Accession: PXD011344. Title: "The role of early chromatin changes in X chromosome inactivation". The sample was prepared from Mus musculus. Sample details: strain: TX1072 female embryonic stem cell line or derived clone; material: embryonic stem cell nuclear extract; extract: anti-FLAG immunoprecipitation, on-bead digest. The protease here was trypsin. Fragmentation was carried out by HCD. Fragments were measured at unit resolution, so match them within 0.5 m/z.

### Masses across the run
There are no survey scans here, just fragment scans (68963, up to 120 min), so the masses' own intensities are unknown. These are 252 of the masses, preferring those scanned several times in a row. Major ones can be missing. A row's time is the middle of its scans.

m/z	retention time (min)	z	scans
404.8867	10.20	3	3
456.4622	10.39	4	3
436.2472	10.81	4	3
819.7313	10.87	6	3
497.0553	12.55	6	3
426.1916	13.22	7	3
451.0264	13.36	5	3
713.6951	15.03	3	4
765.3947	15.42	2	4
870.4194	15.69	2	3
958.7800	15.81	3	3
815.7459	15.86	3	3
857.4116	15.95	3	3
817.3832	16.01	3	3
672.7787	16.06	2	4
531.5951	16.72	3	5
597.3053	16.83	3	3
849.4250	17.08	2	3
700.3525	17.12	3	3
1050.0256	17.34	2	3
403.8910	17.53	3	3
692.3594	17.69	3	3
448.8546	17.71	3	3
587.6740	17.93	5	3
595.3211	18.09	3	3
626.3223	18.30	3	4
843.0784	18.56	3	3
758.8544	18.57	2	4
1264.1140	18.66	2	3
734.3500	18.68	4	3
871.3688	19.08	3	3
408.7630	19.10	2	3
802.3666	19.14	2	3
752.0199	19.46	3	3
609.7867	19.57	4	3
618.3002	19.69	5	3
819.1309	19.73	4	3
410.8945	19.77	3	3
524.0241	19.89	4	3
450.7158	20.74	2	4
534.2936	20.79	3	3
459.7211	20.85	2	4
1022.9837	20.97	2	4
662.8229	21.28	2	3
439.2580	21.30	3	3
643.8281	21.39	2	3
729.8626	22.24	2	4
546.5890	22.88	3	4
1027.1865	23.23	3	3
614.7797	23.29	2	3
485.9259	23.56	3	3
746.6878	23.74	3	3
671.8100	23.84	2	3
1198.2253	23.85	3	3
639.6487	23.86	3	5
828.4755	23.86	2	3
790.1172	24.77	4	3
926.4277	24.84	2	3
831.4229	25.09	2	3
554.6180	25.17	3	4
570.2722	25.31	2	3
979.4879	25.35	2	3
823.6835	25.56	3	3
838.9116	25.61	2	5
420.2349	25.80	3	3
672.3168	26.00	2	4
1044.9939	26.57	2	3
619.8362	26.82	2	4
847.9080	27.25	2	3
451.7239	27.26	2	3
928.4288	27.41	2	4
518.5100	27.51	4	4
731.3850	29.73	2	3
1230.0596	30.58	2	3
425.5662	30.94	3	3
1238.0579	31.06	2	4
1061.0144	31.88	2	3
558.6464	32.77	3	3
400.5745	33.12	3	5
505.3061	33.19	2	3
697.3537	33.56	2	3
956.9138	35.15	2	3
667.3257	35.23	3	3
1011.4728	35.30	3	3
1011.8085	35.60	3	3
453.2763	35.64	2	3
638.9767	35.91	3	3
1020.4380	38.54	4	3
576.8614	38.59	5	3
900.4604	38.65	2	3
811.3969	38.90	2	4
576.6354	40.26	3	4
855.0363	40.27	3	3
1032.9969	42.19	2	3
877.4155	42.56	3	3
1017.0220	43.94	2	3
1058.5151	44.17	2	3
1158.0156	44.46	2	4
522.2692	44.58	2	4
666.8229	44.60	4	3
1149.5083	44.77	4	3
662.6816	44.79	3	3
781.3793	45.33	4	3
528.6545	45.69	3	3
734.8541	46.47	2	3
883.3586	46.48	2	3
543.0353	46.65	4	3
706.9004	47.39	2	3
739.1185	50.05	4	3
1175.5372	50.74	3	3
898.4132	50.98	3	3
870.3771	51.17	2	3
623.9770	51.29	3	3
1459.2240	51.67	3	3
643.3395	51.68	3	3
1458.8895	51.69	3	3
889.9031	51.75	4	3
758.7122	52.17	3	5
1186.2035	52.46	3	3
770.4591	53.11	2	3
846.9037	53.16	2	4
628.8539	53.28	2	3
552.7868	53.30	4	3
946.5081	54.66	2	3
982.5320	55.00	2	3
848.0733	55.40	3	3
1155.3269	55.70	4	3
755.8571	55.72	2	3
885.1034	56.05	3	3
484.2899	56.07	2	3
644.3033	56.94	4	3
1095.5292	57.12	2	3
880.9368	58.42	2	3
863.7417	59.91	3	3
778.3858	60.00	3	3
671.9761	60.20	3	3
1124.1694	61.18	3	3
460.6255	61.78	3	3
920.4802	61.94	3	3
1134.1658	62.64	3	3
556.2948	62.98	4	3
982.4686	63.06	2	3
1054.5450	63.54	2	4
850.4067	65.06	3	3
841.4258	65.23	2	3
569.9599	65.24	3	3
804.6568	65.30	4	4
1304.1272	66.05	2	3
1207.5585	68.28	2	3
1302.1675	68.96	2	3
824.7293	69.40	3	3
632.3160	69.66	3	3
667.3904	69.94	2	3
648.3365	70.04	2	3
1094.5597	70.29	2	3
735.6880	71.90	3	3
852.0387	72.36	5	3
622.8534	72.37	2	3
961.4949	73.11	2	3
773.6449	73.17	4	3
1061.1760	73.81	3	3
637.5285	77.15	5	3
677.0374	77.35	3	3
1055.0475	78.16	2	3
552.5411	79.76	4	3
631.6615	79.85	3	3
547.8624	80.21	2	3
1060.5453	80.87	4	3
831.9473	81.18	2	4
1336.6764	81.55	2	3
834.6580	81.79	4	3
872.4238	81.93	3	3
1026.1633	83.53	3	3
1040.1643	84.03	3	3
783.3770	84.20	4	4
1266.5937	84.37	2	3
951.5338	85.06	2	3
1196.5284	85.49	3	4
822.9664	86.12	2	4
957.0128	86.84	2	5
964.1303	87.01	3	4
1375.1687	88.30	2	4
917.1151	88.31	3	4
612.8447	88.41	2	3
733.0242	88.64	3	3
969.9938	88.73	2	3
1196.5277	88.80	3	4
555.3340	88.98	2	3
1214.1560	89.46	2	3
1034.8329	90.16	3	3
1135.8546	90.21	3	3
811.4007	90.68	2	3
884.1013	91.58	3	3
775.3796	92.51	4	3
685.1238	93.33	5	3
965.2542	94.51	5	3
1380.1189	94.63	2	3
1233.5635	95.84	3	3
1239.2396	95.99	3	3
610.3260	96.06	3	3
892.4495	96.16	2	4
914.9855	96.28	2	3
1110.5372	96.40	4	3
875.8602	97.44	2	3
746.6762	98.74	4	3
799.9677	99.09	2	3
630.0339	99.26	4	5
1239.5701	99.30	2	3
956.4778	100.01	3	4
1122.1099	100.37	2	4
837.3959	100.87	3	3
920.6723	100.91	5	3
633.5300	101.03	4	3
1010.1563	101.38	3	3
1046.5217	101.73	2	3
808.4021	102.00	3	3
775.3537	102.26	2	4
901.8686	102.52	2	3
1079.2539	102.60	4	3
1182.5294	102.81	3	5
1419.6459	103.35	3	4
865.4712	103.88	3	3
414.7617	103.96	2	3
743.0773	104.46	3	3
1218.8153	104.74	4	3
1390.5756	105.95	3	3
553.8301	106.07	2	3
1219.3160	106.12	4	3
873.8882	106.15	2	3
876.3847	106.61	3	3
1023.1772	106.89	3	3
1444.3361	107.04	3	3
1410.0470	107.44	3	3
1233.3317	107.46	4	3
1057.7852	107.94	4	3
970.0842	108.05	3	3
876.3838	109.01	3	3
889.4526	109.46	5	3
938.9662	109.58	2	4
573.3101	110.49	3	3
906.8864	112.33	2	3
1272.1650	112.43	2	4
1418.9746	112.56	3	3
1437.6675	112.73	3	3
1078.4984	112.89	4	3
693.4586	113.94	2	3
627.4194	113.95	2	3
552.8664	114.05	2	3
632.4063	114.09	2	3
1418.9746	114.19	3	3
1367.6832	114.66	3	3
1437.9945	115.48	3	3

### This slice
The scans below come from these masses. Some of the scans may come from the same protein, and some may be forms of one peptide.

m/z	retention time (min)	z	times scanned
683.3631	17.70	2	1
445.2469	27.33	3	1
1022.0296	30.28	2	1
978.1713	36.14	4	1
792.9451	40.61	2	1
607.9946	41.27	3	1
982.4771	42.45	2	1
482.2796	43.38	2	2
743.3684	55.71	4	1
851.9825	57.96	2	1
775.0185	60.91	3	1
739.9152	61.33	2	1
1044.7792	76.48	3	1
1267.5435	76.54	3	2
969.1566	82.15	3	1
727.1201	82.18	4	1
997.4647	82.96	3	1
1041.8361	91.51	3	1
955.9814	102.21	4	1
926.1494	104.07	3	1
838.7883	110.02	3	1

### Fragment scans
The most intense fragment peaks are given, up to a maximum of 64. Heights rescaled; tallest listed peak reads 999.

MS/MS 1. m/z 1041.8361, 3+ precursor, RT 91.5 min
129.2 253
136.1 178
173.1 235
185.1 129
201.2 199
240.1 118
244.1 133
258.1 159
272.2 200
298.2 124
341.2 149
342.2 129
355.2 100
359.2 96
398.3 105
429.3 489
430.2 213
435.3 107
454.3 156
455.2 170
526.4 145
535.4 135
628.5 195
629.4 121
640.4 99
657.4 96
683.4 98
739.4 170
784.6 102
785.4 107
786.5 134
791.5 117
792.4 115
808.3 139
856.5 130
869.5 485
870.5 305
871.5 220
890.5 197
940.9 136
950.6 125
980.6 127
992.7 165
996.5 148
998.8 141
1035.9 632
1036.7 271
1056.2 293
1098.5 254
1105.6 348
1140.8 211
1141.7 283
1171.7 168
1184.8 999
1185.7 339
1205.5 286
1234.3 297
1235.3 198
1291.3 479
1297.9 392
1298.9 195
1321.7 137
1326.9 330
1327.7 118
Ions assigned: 890.5 y8, 786.5 y13++, 1056.2 y17++, 1105.6 y18++ +V, 1234.3 y21++ +VSA, 1291.3 y22++ +N, 1326.9 y23++ +A, 258.1 b2 +QE, 359.2 b3 +T, 129.2 y1-H2O, 201.2 y2-NH3, 240.1 b2-H2O, 341.2 b3-H2O, 454.3 b4-H2O, 455.2 b4-NH3, 739.4 b7-NH3, 996.5 b10-NH3, 657.4 b6 or y11++, 1184.8 y20++ or y10, 1035.9 prec-H2O+++, 136.1 Y immonium
Ranked matches:
  QETLANVSAVNYDFEEEFFRNTSTLAK, 90%
Source protein: Death-associated protein kinase 1 (Dapk1, Q80YE7)

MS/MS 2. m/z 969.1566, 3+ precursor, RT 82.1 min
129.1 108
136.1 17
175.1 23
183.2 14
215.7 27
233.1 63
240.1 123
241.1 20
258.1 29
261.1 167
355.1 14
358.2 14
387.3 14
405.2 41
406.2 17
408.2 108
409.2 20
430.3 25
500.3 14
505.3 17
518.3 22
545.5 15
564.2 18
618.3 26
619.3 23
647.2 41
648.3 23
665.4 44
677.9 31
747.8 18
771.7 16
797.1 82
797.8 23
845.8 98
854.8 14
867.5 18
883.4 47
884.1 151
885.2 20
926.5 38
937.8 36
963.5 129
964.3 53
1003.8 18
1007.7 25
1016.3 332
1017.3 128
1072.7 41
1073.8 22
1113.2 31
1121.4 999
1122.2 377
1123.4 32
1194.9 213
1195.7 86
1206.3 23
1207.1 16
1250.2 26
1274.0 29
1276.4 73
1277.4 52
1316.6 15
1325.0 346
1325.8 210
Ions assigned: 175.1 y1 +R, 430.3 y3 +RV, 215.7 y3++, 845.8 y14++, 1016.3 y17++ +PED, 677.9 y17+++, 1072.7 y18++ +I, 1121.4 y19++ +P, 1194.9 y20++ +F, 797.1 y20+++, 1276.4 y21++ +Y, 1325.0 y22++ +P, 258.1 b2 +EK, 518.3 b4 +PY, 665.4 b5 +F, 240.1 b2-H2O, 647.2 b5-H2O, 963.5 prec-H2O+++
Ranked matches:
  EKPYFPIPEDCTFIQNVPLEDRVR, 99%
Source protein: Heterogeneous nuclear ribonucleoprotein U (Hnrnpu, Q8VEK3)

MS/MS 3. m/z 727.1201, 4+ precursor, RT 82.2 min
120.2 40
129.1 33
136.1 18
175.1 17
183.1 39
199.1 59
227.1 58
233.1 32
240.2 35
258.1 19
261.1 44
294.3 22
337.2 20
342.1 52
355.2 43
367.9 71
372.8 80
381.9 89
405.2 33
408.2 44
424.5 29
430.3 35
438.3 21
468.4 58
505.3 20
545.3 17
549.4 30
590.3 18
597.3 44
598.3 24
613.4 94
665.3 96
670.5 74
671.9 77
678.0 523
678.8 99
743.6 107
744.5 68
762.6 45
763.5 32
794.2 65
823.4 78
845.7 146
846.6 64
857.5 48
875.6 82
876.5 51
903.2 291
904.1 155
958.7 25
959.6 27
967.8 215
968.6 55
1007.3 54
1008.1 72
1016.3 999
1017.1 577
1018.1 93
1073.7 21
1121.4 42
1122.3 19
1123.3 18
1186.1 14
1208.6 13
The same neutral mass as scan 2, in a different charge state and at about the same time. Shared peaks include that scan's b2, b5, y1, y3, y14++, y17++ and y17+++.
Ions assigned: 175.1 y1 +R, 430.3 y3 +RV, 545.3 y4 +D, 549.4 y9++, 613.4 y10++ +Q, 743.6 y12++ +FI, 794.2 y13++ +T, 845.7 y14++ +C, 903.2 y15++ +D, 967.8 y16++ +E, 1016.3 y17++ +P, 678.0 y17+++, 258.1 b2 +EK, 355.2 b3 +P, 665.3 b5 +YF, 762.6 b6 +P, 381.9 b6++, 875.6 b7 +I, 438.3 b7++, 240.2 b2-H2O, 337.2 b3-H2O, 372.8 b6-H2O++, 857.5 b7-H2O, 120.2 F immonium, 136.1 Y immonium, 876.5 b7 iso1
Ranked matches:
  EKPYFPIPEDCTFIQNVPLEDRVR, 99%
Source protein: Heterogeneous nuclear ribonucleoprotein U (Hnrnpu, Q8VEK3)

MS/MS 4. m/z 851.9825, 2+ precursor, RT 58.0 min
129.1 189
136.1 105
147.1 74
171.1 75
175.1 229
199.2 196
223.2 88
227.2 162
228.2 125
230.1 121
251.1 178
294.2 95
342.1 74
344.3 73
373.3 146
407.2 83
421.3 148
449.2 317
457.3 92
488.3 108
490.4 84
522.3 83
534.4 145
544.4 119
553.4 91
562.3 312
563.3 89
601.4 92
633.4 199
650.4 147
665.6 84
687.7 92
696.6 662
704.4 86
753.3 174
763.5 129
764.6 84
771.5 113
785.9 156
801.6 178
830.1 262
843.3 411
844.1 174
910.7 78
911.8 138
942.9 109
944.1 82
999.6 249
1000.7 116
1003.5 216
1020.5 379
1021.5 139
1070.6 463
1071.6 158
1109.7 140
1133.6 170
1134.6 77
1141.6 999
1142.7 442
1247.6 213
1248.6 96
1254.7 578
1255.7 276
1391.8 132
Ions assigned: 175.1 y1 +R, 373.3 y3 +VV, 488.3 y4 +D, 601.4 y5 +L, 771.5 y7 +GI, 999.6 y9 +NN, 1070.6 y10 +A, 1141.6 y11 +A, 1254.7 y12 +L, 1391.8 y13 +H, 696.6 y13++, 199.2 b2 +TP, 449.2 b4 +LH, 562.3 b5 +L, 633.4 b6 +A, 704.4 b7 +A, 294.2 b3-H2O, 544.4 b5-H2O, 171.1 a2, 421.3 a4, 534.4 a5, 843.3 prec-H2O++, 563.3 b5 iso1, 1000.7 y9 iso1, 1071.6 y10 iso1, 1142.7 y11 iso1, 1255.7 y12 iso1
Ranked matches:
  TPLHLAANNGILDVVR, 99%
Source protein: Death-associated protein kinase 1 (Dapk1, Q80YE7)

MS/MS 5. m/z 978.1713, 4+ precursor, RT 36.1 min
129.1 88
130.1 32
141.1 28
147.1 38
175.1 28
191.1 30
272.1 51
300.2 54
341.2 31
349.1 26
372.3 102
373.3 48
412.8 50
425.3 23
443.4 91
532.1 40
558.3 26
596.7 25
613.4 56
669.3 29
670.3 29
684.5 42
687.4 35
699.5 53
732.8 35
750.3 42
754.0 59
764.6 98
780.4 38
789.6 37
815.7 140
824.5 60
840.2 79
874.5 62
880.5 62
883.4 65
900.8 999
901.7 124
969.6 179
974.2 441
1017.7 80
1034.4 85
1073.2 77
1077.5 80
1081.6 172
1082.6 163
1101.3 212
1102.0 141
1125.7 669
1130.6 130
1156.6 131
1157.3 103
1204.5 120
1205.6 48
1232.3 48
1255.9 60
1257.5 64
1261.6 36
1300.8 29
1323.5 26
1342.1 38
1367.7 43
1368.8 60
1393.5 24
Ions assigned: 147.1 y1 +K, 372.3 y4 +PGA, 443.4 y5 +A, 558.3 y6 +D, 687.4 y7 +E, 824.5 y8 +H, 412.8 y8++, 1081.6 y10 +QE, 699.5 y13++ +STQ, 1017.7 y19++, 1204.5 y32+++, 300.2 b2 +LW, 754.0 b12++, 874.5 b14++ +LK, 1300.8 b22++, 1156.6 b29+++, 129.1 y1-H2O, 425.3 y5-H2O, 272.1 a2
Ranked matches:
  LWESMERSDEENLKEECSSTESTQQEHEDAPGAK, 99%
Source protein: Pleckstrin homology-like domain family B member 1 (Phldb1, Q6PDH0)

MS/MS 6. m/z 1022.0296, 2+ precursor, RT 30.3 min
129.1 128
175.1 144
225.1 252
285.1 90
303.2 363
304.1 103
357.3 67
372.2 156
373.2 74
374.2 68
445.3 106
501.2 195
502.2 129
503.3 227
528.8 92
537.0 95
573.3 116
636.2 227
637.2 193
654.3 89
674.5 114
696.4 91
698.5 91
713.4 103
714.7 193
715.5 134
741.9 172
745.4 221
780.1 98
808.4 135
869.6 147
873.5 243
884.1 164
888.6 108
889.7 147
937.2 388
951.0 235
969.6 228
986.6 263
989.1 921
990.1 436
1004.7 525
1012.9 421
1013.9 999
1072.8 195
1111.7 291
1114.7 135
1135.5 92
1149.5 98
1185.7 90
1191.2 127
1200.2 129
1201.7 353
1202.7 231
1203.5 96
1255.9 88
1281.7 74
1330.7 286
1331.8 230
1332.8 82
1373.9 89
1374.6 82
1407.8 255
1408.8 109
Ions assigned: 303.2 y2 +RK, 374.2 y3 +A, 445.3 y4 +A, 573.3 y5 +Q, 674.5 y6 +T, 745.4 y7 +A, 873.5 y8 +Q, 986.6 y9 +L, 1114.7 y10 +Q, 1201.7 y11 +S, 1330.7 y12 +E, 937.2 y17++, 285.1 b3 +GIN, 372.2 b4 +S, 713.4 b7 +NNL, 129.1 y1-H2O, 357.3 y3-NH3, 696.4 b7-NH3, 1281.7 b12-NH3, 1012.9 prec-H2O++, 1013.9 prec-NH3++, 1202.7 y11 iso1, 1331.8 y12 iso1
Ranked matches:
  GINSNNLESQLQATQAARK, 99%
Source protein: Importin subunit alpha-1 (Kpna2, P52293)

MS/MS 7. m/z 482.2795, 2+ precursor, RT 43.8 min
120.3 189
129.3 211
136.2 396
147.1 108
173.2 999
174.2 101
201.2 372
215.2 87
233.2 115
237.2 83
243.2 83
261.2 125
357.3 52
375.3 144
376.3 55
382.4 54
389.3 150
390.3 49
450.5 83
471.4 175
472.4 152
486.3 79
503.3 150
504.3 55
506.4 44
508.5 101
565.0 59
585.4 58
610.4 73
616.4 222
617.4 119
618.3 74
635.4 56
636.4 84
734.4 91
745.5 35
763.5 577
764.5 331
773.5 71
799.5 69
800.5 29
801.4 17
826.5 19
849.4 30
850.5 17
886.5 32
Ions assigned: 147.1 y1 +K, 375.3 y3 +VE, 503.3 y4 +Q, 616.4 y5 +L, 763.5 y6 +F, 382.4 y6++, 201.2 b2 +SL, 357.3 y3-H2O, 486.3 y4-NH3, 243.2 y4-H2O++, 745.5 y6-H2O, 799.5 b7-H2O, 173.2 a2, 120.3 F immonium, 504.3 y4 iso1, 617.4 y5 iso1, 764.5 y6 iso1
Ranked matches:
  SLFLQVEK, 90%
Source protein: E3 ubiquitin-protein ligase TRIM71 (Trim71, Q1PSW8)

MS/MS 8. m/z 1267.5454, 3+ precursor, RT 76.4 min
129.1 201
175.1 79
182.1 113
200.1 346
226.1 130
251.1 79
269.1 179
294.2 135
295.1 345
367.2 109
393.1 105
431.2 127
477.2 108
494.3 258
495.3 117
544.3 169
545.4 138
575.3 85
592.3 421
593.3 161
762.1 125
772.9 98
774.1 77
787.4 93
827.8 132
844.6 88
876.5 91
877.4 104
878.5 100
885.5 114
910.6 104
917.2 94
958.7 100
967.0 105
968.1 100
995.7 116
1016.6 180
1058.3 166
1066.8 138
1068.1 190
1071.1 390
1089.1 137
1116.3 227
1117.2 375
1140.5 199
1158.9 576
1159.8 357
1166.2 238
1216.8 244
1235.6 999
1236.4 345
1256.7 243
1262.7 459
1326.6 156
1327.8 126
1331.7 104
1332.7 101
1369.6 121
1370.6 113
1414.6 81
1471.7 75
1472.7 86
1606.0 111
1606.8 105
Ions assigned: 294.2 y2 +FK, 431.2 y3 +H, 544.3 y4 +L, 876.5 y7 +NCD, 1140.5 y9 +TY, 1471.7 y12 +CLD, 200.1 b2 +AK, 367.2 b3 +S(+79.97), 592.3 b5 +PQ, 885.5 b8 +PPV, 958.7 b16++, 1116.3 b19++ +DTV, 129.1 y1-H2O, 182.1 b2-H2O, 269.1 b3-H3PO4, 175.1 b3-H2O++, 494.3 b5-H3PO4, 575.3 b5-NH3, 787.4 b8-H3PO4, 1369.6 b12-H2O, 967.0 b17-H3PO4++ or y24-H2O+++, 1066.8 b18++ or b19-H3PO4++, 593.3 b5 iso1, 1472.7 y12 iso1
Ranked matches:
  AKS(+79.97)PQPPVEEEDEHFDDTVVCLDTYNCDLHFK, 98%
Source protein: Heterogeneous nuclear ribonucleoprotein U (Hnrnpu, Q8VEK3)

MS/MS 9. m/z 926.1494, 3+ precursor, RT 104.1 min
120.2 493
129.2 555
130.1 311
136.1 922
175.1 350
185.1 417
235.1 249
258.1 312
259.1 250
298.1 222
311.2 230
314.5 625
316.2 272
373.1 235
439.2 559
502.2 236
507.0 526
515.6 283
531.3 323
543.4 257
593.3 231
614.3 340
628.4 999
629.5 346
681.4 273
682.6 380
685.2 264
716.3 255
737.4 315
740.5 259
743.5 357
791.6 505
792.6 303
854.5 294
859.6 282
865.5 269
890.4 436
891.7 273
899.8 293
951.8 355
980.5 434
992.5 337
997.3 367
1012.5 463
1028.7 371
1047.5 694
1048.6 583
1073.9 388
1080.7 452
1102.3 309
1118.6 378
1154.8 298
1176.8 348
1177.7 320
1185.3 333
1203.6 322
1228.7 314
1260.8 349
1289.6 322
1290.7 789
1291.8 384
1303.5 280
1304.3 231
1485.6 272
Ions assigned: 175.1 y1 +R, 593.3 y4 +WCE, 1047.5 y8, 1289.6 y10 +NQ, 1485.6 y12 +PV, 743.5 y12++, 185.1 b3++ +RLV, 682.6 b6 +SLI, 1290.7 b11, 1185.3 b20++, 129.2 a1, 120.2 F immonium, 1048.6 y8 iso1, 1291.8 b11 iso1
Ranked matches:
  RLVSLIFNSFLPVNQPEEVWCER picked at isotope +1, 90%
Source protein: Condensin-2 complex subunit G2 (Ncapg2, Q6DFV1)

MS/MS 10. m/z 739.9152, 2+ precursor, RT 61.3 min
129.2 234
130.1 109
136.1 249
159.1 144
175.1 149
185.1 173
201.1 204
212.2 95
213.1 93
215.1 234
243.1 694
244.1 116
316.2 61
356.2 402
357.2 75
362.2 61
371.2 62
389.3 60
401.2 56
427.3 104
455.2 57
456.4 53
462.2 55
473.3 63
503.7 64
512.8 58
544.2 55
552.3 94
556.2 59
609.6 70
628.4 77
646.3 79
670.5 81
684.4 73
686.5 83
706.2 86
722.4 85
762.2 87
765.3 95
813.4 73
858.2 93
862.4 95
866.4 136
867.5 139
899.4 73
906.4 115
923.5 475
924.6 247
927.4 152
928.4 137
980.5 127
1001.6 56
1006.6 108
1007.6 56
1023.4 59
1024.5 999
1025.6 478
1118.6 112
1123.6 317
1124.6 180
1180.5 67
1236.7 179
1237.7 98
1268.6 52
Ions assigned: 175.1 y1 +R, 389.3 y3 +IT, 552.3 y4 +Y, 765.3 y6 +NV, 866.4 y7 +T, 923.5 y8 +G, 462.2 y8++, 1024.5 y9 +T, 512.8 y9++, 1123.6 y10 +V, 1236.7 y11 +L, 243.1 b2 +LE, 356.2 b3 +L, 455.2 b4 +V, 556.2 b5 +T, 927.4 b9, 371.2 y3-H2O, 906.4 y8-NH3, 1006.6 y9-H2O, 215.1 a2, 427.3 a4, 136.1 Y immonium, 357.2 b3 iso1, 924.6 y8 iso1, 1025.6 y9 iso1, 1124.6 y10 iso1, 1237.7 y11 iso1
Ranked matches:
  LELVTGTNVYITR, 99%
Source protein: Nucleus accumbens-associated protein 1 (Nacc1, Q7TSZ8)

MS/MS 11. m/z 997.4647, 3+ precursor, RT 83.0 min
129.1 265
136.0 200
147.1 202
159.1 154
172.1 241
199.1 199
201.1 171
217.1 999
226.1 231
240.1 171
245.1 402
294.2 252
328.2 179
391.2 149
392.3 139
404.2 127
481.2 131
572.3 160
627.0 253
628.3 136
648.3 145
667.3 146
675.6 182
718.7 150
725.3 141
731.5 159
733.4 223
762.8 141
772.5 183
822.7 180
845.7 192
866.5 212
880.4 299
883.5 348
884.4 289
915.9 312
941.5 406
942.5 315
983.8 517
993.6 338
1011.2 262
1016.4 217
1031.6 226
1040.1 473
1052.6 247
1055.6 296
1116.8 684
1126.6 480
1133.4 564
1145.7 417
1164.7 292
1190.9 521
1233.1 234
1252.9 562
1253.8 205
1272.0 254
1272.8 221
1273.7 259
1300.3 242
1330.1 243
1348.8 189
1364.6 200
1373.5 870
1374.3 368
Ions assigned: 147.1 y1 +K, 294.2 y2 +F, 572.3 y4 +YD, 941.5 y8, 1126.6 y10 +GQ, 1273.7 y11 +F, 762.8 y13++ +HL, 983.8 y17++, 1040.1 y18++ +I, 1133.4 y19++ +W, 1190.9 y20++ +D, 1272.0 y21++ +Y, 1373.5 y23++ +SD, 915.9 y23+++, 245.1 b2 +ML, 725.3 b6, 1348.8 b23++, 129.1 y1-H2O, 391.2 y3-H2O, 1052.6 y9-NH3, 217.1 a2, 136.0 Y immonium, 159.1 W immonium
Ranked matches:
  MLSDYDWINAEKHLFGQPNSAYDFK picked at isotope +1, 45%
  MLSDYDWIN(+0.98)AEKHLFGQPNSAYDFK, 35%
Source protein: Structural maintenance of chromosomes protein 2 (Smc2, Q8CG48), if the peptide is right

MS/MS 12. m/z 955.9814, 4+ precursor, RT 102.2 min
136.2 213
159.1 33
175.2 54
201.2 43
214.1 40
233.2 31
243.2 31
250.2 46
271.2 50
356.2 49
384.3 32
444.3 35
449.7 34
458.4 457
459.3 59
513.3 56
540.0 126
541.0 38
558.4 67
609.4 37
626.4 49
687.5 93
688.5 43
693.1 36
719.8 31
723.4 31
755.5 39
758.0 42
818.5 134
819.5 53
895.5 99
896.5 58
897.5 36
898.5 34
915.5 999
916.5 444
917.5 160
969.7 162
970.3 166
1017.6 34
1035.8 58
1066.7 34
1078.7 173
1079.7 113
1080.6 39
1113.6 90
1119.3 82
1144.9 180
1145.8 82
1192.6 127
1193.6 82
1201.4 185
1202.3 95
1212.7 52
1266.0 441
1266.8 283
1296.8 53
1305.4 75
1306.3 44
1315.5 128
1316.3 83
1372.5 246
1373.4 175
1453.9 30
Ions assigned: 175.2 y1 +R, 444.3 y4 +GIV, 558.4 y5 +N, 687.5 y6 +E, 818.5 y7 +M, 915.5 y8 +P, 458.4 y8++, 1078.7 y9 +Y, 540.0 y9++, 1192.6 y10 +N, 1119.3 y19++, 1305.4 y23++, 271.2 b3 +VGN, 384.3 b4 +I, 513.3 b5 +E, 626.4 b6 +I, 1113.6 b10, 1212.7 b11 +V, 693.1 b13++ +GD, 1035.8 b19++, 1144.9 b21++ +SM, 1201.4 b22++ +L, 1266.0 b23++ +E, 1315.5 b24++ +V, 1372.5 b25++ +N, 1453.9 b26++ +Y, 969.7 b26+++, 1066.7 y18-H2O++, 609.4 b6-NH3, 243.2 a3, 136.2 Y immonium, 688.5 y6 iso1, 819.5 y7 iso1, 916.5 y8 iso1, 1079.7 y9 iso1, 1193.6 y10 iso1
Ranked matches:
  VGNIEIKDLMVGDEASELRSMLEVNYPMENGIVR, 99%
Source protein: Actin-related protein 2 (Actr2, P61161)

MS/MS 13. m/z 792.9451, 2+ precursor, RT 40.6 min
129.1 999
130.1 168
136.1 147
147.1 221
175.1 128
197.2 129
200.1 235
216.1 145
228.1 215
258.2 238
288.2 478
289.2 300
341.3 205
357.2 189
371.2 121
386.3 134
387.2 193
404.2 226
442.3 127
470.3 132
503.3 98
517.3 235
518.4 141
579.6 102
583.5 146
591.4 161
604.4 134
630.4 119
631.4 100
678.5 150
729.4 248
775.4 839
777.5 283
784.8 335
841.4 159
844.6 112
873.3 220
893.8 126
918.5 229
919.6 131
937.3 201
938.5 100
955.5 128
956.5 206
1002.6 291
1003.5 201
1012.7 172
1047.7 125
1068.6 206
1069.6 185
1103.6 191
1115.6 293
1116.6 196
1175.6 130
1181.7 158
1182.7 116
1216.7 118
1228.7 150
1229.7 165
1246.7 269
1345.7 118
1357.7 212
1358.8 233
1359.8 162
Ions assigned: 147.1 y1 +K, 404.2 y3 +QE, 517.3 y4 +I, 630.4 y5 +I, 1002.6 y8 +ENE, 1115.6 y9 +L, 1228.7 y10 +I, 1357.7 y11 +E, 228.1 b2 +KV, 357.2 b3 +E, 470.3 b4 +I, 583.5 b5 +L, 955.5 b8 +ENE, 1068.6 b9 +I, 1181.7 b10 +I, 591.4 b10++, 129.1 y1-H2O, 258.2 y2-H2O, 386.3 y3-H2O, 387.2 y3-NH3, 200.1 a2, 442.3 a4, 784.8 prec-NH3++, 1003.5 y8 iso1, 1116.6 y9 iso1, 1182.7 b10 iso1
Ranked matches:
  KVEILENEIIQEK, 99%
Source protein: Girdin (Ccdc88a, Q5SNZ0)

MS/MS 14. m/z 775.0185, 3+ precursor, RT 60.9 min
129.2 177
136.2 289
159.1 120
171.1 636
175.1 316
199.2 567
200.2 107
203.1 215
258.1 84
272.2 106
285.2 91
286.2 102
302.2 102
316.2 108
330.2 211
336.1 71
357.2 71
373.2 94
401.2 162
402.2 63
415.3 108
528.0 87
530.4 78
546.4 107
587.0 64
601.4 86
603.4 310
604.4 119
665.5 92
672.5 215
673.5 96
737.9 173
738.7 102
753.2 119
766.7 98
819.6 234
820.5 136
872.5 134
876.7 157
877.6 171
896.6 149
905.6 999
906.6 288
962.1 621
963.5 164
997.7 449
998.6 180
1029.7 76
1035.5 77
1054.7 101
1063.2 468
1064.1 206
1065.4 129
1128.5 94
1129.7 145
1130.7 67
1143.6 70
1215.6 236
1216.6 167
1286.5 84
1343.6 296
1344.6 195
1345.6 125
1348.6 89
Ions assigned: 175.1 y1 +R, 546.4 y5, 603.4 y6 +G, 876.7 y17++, 905.6 y18++ +G, 962.1 y19++ +L, 997.7 y20++ +A, 1063.2 y21++ +M, 199.2 b2 +VV, 330.2 b3 +M, 401.2 b4 +A, 1035.5 b10, 753.2 b15++, 872.5 y9-H2O, 737.9 y15-H2O++, 171.1 a2, 373.2 a4, 302.2 y6++ or a3, 819.6 y8 or y16-H2O++, 136.2 Y immonium, 604.4 y6 iso1
Ranked matches:
  VVMALGD(-18.01)YM(+15.99)GASCHACIGGTNVR, 75%
  VVMALGDYM(+15.99)GAS(-18.01)CHACIGGTNVR, 5%
Too few site-determining ions to place the modification firmly.
Source protein: Eukaryotic initiation factor 4A-I (Eif4a1, P60843)

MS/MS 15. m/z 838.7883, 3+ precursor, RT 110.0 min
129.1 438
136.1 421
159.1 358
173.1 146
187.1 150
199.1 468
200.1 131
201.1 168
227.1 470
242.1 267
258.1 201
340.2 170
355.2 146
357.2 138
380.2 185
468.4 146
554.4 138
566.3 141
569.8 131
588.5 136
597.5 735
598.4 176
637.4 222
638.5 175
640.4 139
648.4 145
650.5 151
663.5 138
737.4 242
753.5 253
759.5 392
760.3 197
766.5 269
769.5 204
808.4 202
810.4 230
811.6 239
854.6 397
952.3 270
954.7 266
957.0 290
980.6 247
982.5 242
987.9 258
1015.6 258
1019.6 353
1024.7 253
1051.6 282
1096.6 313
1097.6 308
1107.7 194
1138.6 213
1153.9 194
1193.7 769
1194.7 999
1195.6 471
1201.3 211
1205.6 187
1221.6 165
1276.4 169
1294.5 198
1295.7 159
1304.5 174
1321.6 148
Ions assigned: 566.3 y4, 637.4 y5 +A, 766.5 y6 +E, 1096.6 y9 +GSW, 1193.7 y10 +P, 597.5 y10++, 1201.3 y20++, 227.1 b2 +LI, 340.2 b3 +L, 468.4 b4 +Q, 1107.7 b9, 554.4 b9++, 588.5 y10-H2O++, 199.1 a2, 980.6 a8, 159.1 W immonium
Ranked matches:
  LILQPWKEVLTPGSWEAFMLR, 99%
Source protein: Tuftelin-interacting protein 11 (Tfip11, Q9ERA6)

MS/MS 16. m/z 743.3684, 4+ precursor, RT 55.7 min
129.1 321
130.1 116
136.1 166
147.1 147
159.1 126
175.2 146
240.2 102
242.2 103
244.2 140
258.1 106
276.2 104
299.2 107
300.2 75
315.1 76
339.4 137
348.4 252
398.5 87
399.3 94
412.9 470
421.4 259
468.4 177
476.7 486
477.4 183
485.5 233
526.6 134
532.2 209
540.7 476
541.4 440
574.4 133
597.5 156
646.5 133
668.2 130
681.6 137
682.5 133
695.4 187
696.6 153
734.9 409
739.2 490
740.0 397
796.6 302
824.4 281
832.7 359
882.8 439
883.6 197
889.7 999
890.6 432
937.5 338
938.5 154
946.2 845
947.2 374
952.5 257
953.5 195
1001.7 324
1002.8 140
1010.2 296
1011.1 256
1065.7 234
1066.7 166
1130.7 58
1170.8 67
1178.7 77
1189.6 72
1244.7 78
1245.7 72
Ions assigned: 147.1 y1 +K, 276.2 y2 +E, 574.4 y5 +GQI, 937.5 y8 +AYE, 1065.7 y9 +K, 1178.7 y10 +I, 796.6 y14++, 889.7 y16++ +DA, 946.2 y17++ +L, 1010.2 y18++ +Q, 695.4 b6, 348.4 b6++, 824.4 b7 +E, 412.9 b7++, 952.5 b8 +Q, 476.7 b8++, 540.7 b9++ +Q, 597.5 b10++ +L, 129.1 a1 or y1-H2O, 258.1 a2 or y2-H2O, 739.2 prec-H2O++++, 136.1 Y immonium, 938.5 y8 iso1, 1066.7 y9 iso1
Ranked matches:
  REHASNEQQLDAVNEAIKAYEGQIEK, 99%
Source protein: Structural maintenance of chromosomes protein 2 (Smc2, Q8CG48)

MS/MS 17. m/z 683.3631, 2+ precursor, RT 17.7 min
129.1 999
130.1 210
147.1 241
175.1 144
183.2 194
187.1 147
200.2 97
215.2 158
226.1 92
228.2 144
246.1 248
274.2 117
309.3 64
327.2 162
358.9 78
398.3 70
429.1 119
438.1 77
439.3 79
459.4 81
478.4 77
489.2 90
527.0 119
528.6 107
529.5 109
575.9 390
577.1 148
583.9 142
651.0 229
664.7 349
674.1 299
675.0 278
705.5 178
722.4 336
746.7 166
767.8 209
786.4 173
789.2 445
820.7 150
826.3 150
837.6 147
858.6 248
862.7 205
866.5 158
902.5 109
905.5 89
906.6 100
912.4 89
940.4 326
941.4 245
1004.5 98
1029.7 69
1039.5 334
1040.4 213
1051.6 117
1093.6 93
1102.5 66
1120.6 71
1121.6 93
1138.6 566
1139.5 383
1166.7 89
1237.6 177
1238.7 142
Ions assigned: 147.1 y1 +K, 246.1 y2 +V, 722.4 y7, 940.4 y9 +CD, 1039.5 y10 +V, 1138.6 y11 +V, 1237.6 y12 +V, 228.2 b2 +KV, 327.2 b3 +V, 129.1 y1-H2O, 1121.6 y11-NH3, 309.3 b3-H2O, 478.4 b10-H2O++, 1102.5 b11-H2O, 200.2 a2, 398.3 a4, 941.4 y9 iso1, 1040.4 y10 iso1, 1139.5 y11 iso1, 1238.7 y12 iso1
Ranked matches:
  KVVVCDNGTGFVK, 99%
Source protein: Actin-related protein 2 (Actr2, P61161)

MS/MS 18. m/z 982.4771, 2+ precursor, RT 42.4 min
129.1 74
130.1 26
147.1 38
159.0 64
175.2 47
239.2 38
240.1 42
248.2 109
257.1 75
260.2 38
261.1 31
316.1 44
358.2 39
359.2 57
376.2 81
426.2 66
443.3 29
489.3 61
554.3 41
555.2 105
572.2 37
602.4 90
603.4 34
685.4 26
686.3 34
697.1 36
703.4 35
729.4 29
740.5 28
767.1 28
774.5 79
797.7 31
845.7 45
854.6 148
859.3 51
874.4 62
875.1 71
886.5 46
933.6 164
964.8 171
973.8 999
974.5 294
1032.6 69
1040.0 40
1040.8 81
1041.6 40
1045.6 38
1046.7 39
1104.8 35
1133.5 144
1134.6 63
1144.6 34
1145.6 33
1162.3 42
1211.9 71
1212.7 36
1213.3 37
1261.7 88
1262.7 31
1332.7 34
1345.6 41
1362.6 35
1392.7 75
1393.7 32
Ions assigned: 147.1 y1 +K, 248.2 y2 +T, 376.2 y3 +Q, 489.3 y4 +L, 602.4 y5 +L, 774.5 y7 +GD, 1032.6 y9 +EE, 1133.5 y10 +T, 1261.7 y11 +K, 1392.7 y12 +M, 854.6 y14++ +WE, 257.1 b2 +QQ, 443.3 b3 +W, 572.2 b4 +E, 703.4 b5 +M, 1362.6 b11, 129.1 y1-H2O, 358.2 y3-H2O, 359.2 y3-NH3, 886.5 y8-NH3, 239.2 b2-H2O, 240.1 b2-NH3, 426.2 b3-NH3, 554.3 b4-H2O, 555.2 b4-NH3, 685.4 b5-H2O, 686.3 b5-NH3, 1345.6 b11-NH3, 973.8 prec-H2O++, 159.0 W immonium, 603.4 y5 iso1, 1134.6 y10 iso1, 1262.7 y11 iso1, 1393.7 y12 iso1
Ranked matches:
  QQWEMKTEEGDLLQTK, 99%
Source protein: Structural maintenance of chromosomes protein 2 (Smc2, Q8CG48)

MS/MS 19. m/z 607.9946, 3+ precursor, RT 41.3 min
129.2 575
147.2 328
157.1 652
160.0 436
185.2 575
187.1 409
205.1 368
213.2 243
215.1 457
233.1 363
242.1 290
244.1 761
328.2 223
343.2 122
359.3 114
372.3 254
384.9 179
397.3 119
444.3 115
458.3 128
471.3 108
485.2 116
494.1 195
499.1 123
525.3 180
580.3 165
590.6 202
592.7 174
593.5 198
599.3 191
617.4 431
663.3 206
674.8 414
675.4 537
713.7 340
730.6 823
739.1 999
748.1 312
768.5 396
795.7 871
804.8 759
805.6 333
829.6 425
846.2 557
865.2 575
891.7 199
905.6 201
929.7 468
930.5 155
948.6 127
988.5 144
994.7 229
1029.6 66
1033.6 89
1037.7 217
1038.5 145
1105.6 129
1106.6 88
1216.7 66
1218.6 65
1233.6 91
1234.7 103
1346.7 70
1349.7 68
Ions assigned: 147.2 y1 +K, 244.1 y2 +P, 372.3 y3 +K, 485.2 y4 +I, 768.5 y6 +PW, 384.9 y6++, 905.6 y7 +H, 1033.6 y8 +Q, 1233.6 y10 +SL, 617.4 y10++, 674.8 y11++ +D, 739.1 y12++ +Q, 795.7 y13++ +I, 846.2 y14++ +T, 233.1 b2 +MT, 129.2 y1-H2O, 1216.7 y10-NH3, 215.1 b2-H2O, 328.2 b3-H2O, 829.6 b14-H2O++, 205.1 a2
Ranked matches:
  MTIQDSLQHPWIKPK, 99%
Source protein: Death-associated protein kinase 1 (Dapk1, Q80YE7)

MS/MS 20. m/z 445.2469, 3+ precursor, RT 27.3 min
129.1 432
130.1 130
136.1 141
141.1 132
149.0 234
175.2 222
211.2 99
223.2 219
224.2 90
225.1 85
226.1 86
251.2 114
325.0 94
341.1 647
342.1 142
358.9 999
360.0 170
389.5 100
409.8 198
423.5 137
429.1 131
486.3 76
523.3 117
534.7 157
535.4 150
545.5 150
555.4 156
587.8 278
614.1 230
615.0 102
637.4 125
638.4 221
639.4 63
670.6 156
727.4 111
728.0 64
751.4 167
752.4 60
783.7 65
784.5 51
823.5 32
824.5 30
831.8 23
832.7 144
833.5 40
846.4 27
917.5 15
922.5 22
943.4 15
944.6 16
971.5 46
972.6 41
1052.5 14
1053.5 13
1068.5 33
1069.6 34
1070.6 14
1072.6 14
Ions assigned: 175.2 y1 +R, 429.1 y7++, 1072.6 y9 +ES, 341.1 y3-H2O
Ranked matches:
  FNESQIKQALR, 45%
Source protein: Rho GTPase-activating protein 5 (Arhgap5, P97393), if the peptide is right

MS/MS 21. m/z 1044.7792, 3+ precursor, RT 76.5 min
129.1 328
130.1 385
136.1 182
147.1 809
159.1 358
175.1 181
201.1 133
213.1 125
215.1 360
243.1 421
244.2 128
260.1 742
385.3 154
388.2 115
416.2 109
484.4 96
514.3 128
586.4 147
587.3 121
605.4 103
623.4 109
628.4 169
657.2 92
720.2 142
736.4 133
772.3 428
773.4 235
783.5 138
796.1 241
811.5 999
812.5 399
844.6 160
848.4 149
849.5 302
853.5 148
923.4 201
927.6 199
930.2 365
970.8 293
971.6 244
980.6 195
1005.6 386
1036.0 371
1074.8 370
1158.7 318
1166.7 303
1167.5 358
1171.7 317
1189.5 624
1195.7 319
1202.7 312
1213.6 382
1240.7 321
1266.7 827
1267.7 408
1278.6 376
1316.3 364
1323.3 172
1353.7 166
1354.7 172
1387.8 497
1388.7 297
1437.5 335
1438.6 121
Ions assigned: 147.1 y1 +Q, 260.1 y2 +L, 849.5 y17++, 243.1 b2 +IE, 586.4 b5 +PDM, 1166.7 b21++, 1195.7 b22++ +G, 1323.3 b25++ +PSA, 1387.8 b26++ +E, 1437.5 b27++ +V, 129.1 y1-H2O, 628.4 y6-H2O, 853.5 y9-H2O, 1278.6 b24-H2O++, 215.1 a2
Ranked matches:
  IEPDMMSMEHSFETASHDGEAGPSAEVLQ, 90%
Source protein: Nucleus accumbens-associated protein 1 (Nacc1, Q7TSZ8)

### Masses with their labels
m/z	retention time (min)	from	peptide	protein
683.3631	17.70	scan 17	KVVVCDNGTGFVK	Actr2
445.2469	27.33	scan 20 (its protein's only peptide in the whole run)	FNESQIKQALR (only a guess)	Arhgap5, if the peptide is right (rests on one peptide)
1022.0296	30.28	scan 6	GINSNNLESQLQATQAARK	Kpna2
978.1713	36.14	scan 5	LWESMERSDEENLKEECSSTESTQQEHEDAPGAK	Phldb1
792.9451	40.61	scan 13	KVEILENEIIQEK	Ccdc88a
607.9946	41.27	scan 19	MTIQDSLQHPWIKPK	Dapk1
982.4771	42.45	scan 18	QQWEMKTEEGDLLQTK	Smc2
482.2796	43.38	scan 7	SLFLQVEK	Trim71
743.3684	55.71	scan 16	REHASNEQQLDAVNEAIKAYEGQIEK	Smc2
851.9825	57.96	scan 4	TPLHLAANNGILDVVR	Dapk1
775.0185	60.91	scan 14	VVMALGD(-18.01)YM(+15.99)GASCHACIGGTNVR (site uncertain)	Eif4a1
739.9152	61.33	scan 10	LELVTGTNVYITR	Nacc1
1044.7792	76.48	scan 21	IEPDMMSMEHSFETASHDGEAGPSAEVLQ	Nacc1
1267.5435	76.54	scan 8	AKS(+79.97)PQPPVEEEDEHFDDTVVCLDTYNCDLHFK	Hnrnpu
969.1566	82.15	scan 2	EKPYFPIPEDCTFIQNVPLEDRVR	Hnrnpu
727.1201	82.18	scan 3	EKPYFPIPEDCTFIQNVPLEDRVR	Hnrnpu
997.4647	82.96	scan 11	MLSDYDWINAEKHLFGQPNSAYDFK picked at isotope +1 (only a guess)	Smc2, if the peptide is right
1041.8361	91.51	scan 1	QETLANVSAVNYDFEEEFFRNTSTLAK	Dapk1
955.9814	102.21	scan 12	VGNIEIKDLMVGDEASELRSMLEVNYPMENGIVR	Actr2
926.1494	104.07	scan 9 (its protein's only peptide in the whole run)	RLVSLIFNSFLPVNQPEEVWCER picked at isotope +1	Ncapg2 (rests on one peptide)
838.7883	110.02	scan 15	LILQPWKEVLTPGSWEAFMLR	Tfip11

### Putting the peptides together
- Scans 1, 4 and 19: 3 peptides of Death-associated protein kinase 1 (Dapk1, Q80YE7). These scans cover residues 223-249, 264-278 and 612-627 of its 1442 residues.
- Scans 2, 3 and 8: 2 peptides of Heterogeneous nuclear ribonucleoprotein U (Hnrnpu, Q8VEK3). These scans cover residues 245-276 and 439-462 of its 800 residues.
- Scans 10 and 21: 2 peptides of Nucleus accumbens-associated protein 1 (Nacc1, Q7TSZ8). These scans cover residues 355-367 and 486-514 of its 514 residues.
- Scans 12 and 17: 2 peptides of Actin-related protein 2 (Actr2, P61161). These scans cover residues 7-19 and 47-80 of its 394 residues.
- Scans 16 and 18: 2 peptides of Structural maintenance of chromosomes protein 2 (Smc2, Q8CG48). These scans cover residues 717-732 and 831-856 of its 1191 residues. Scan 11 may belong here too.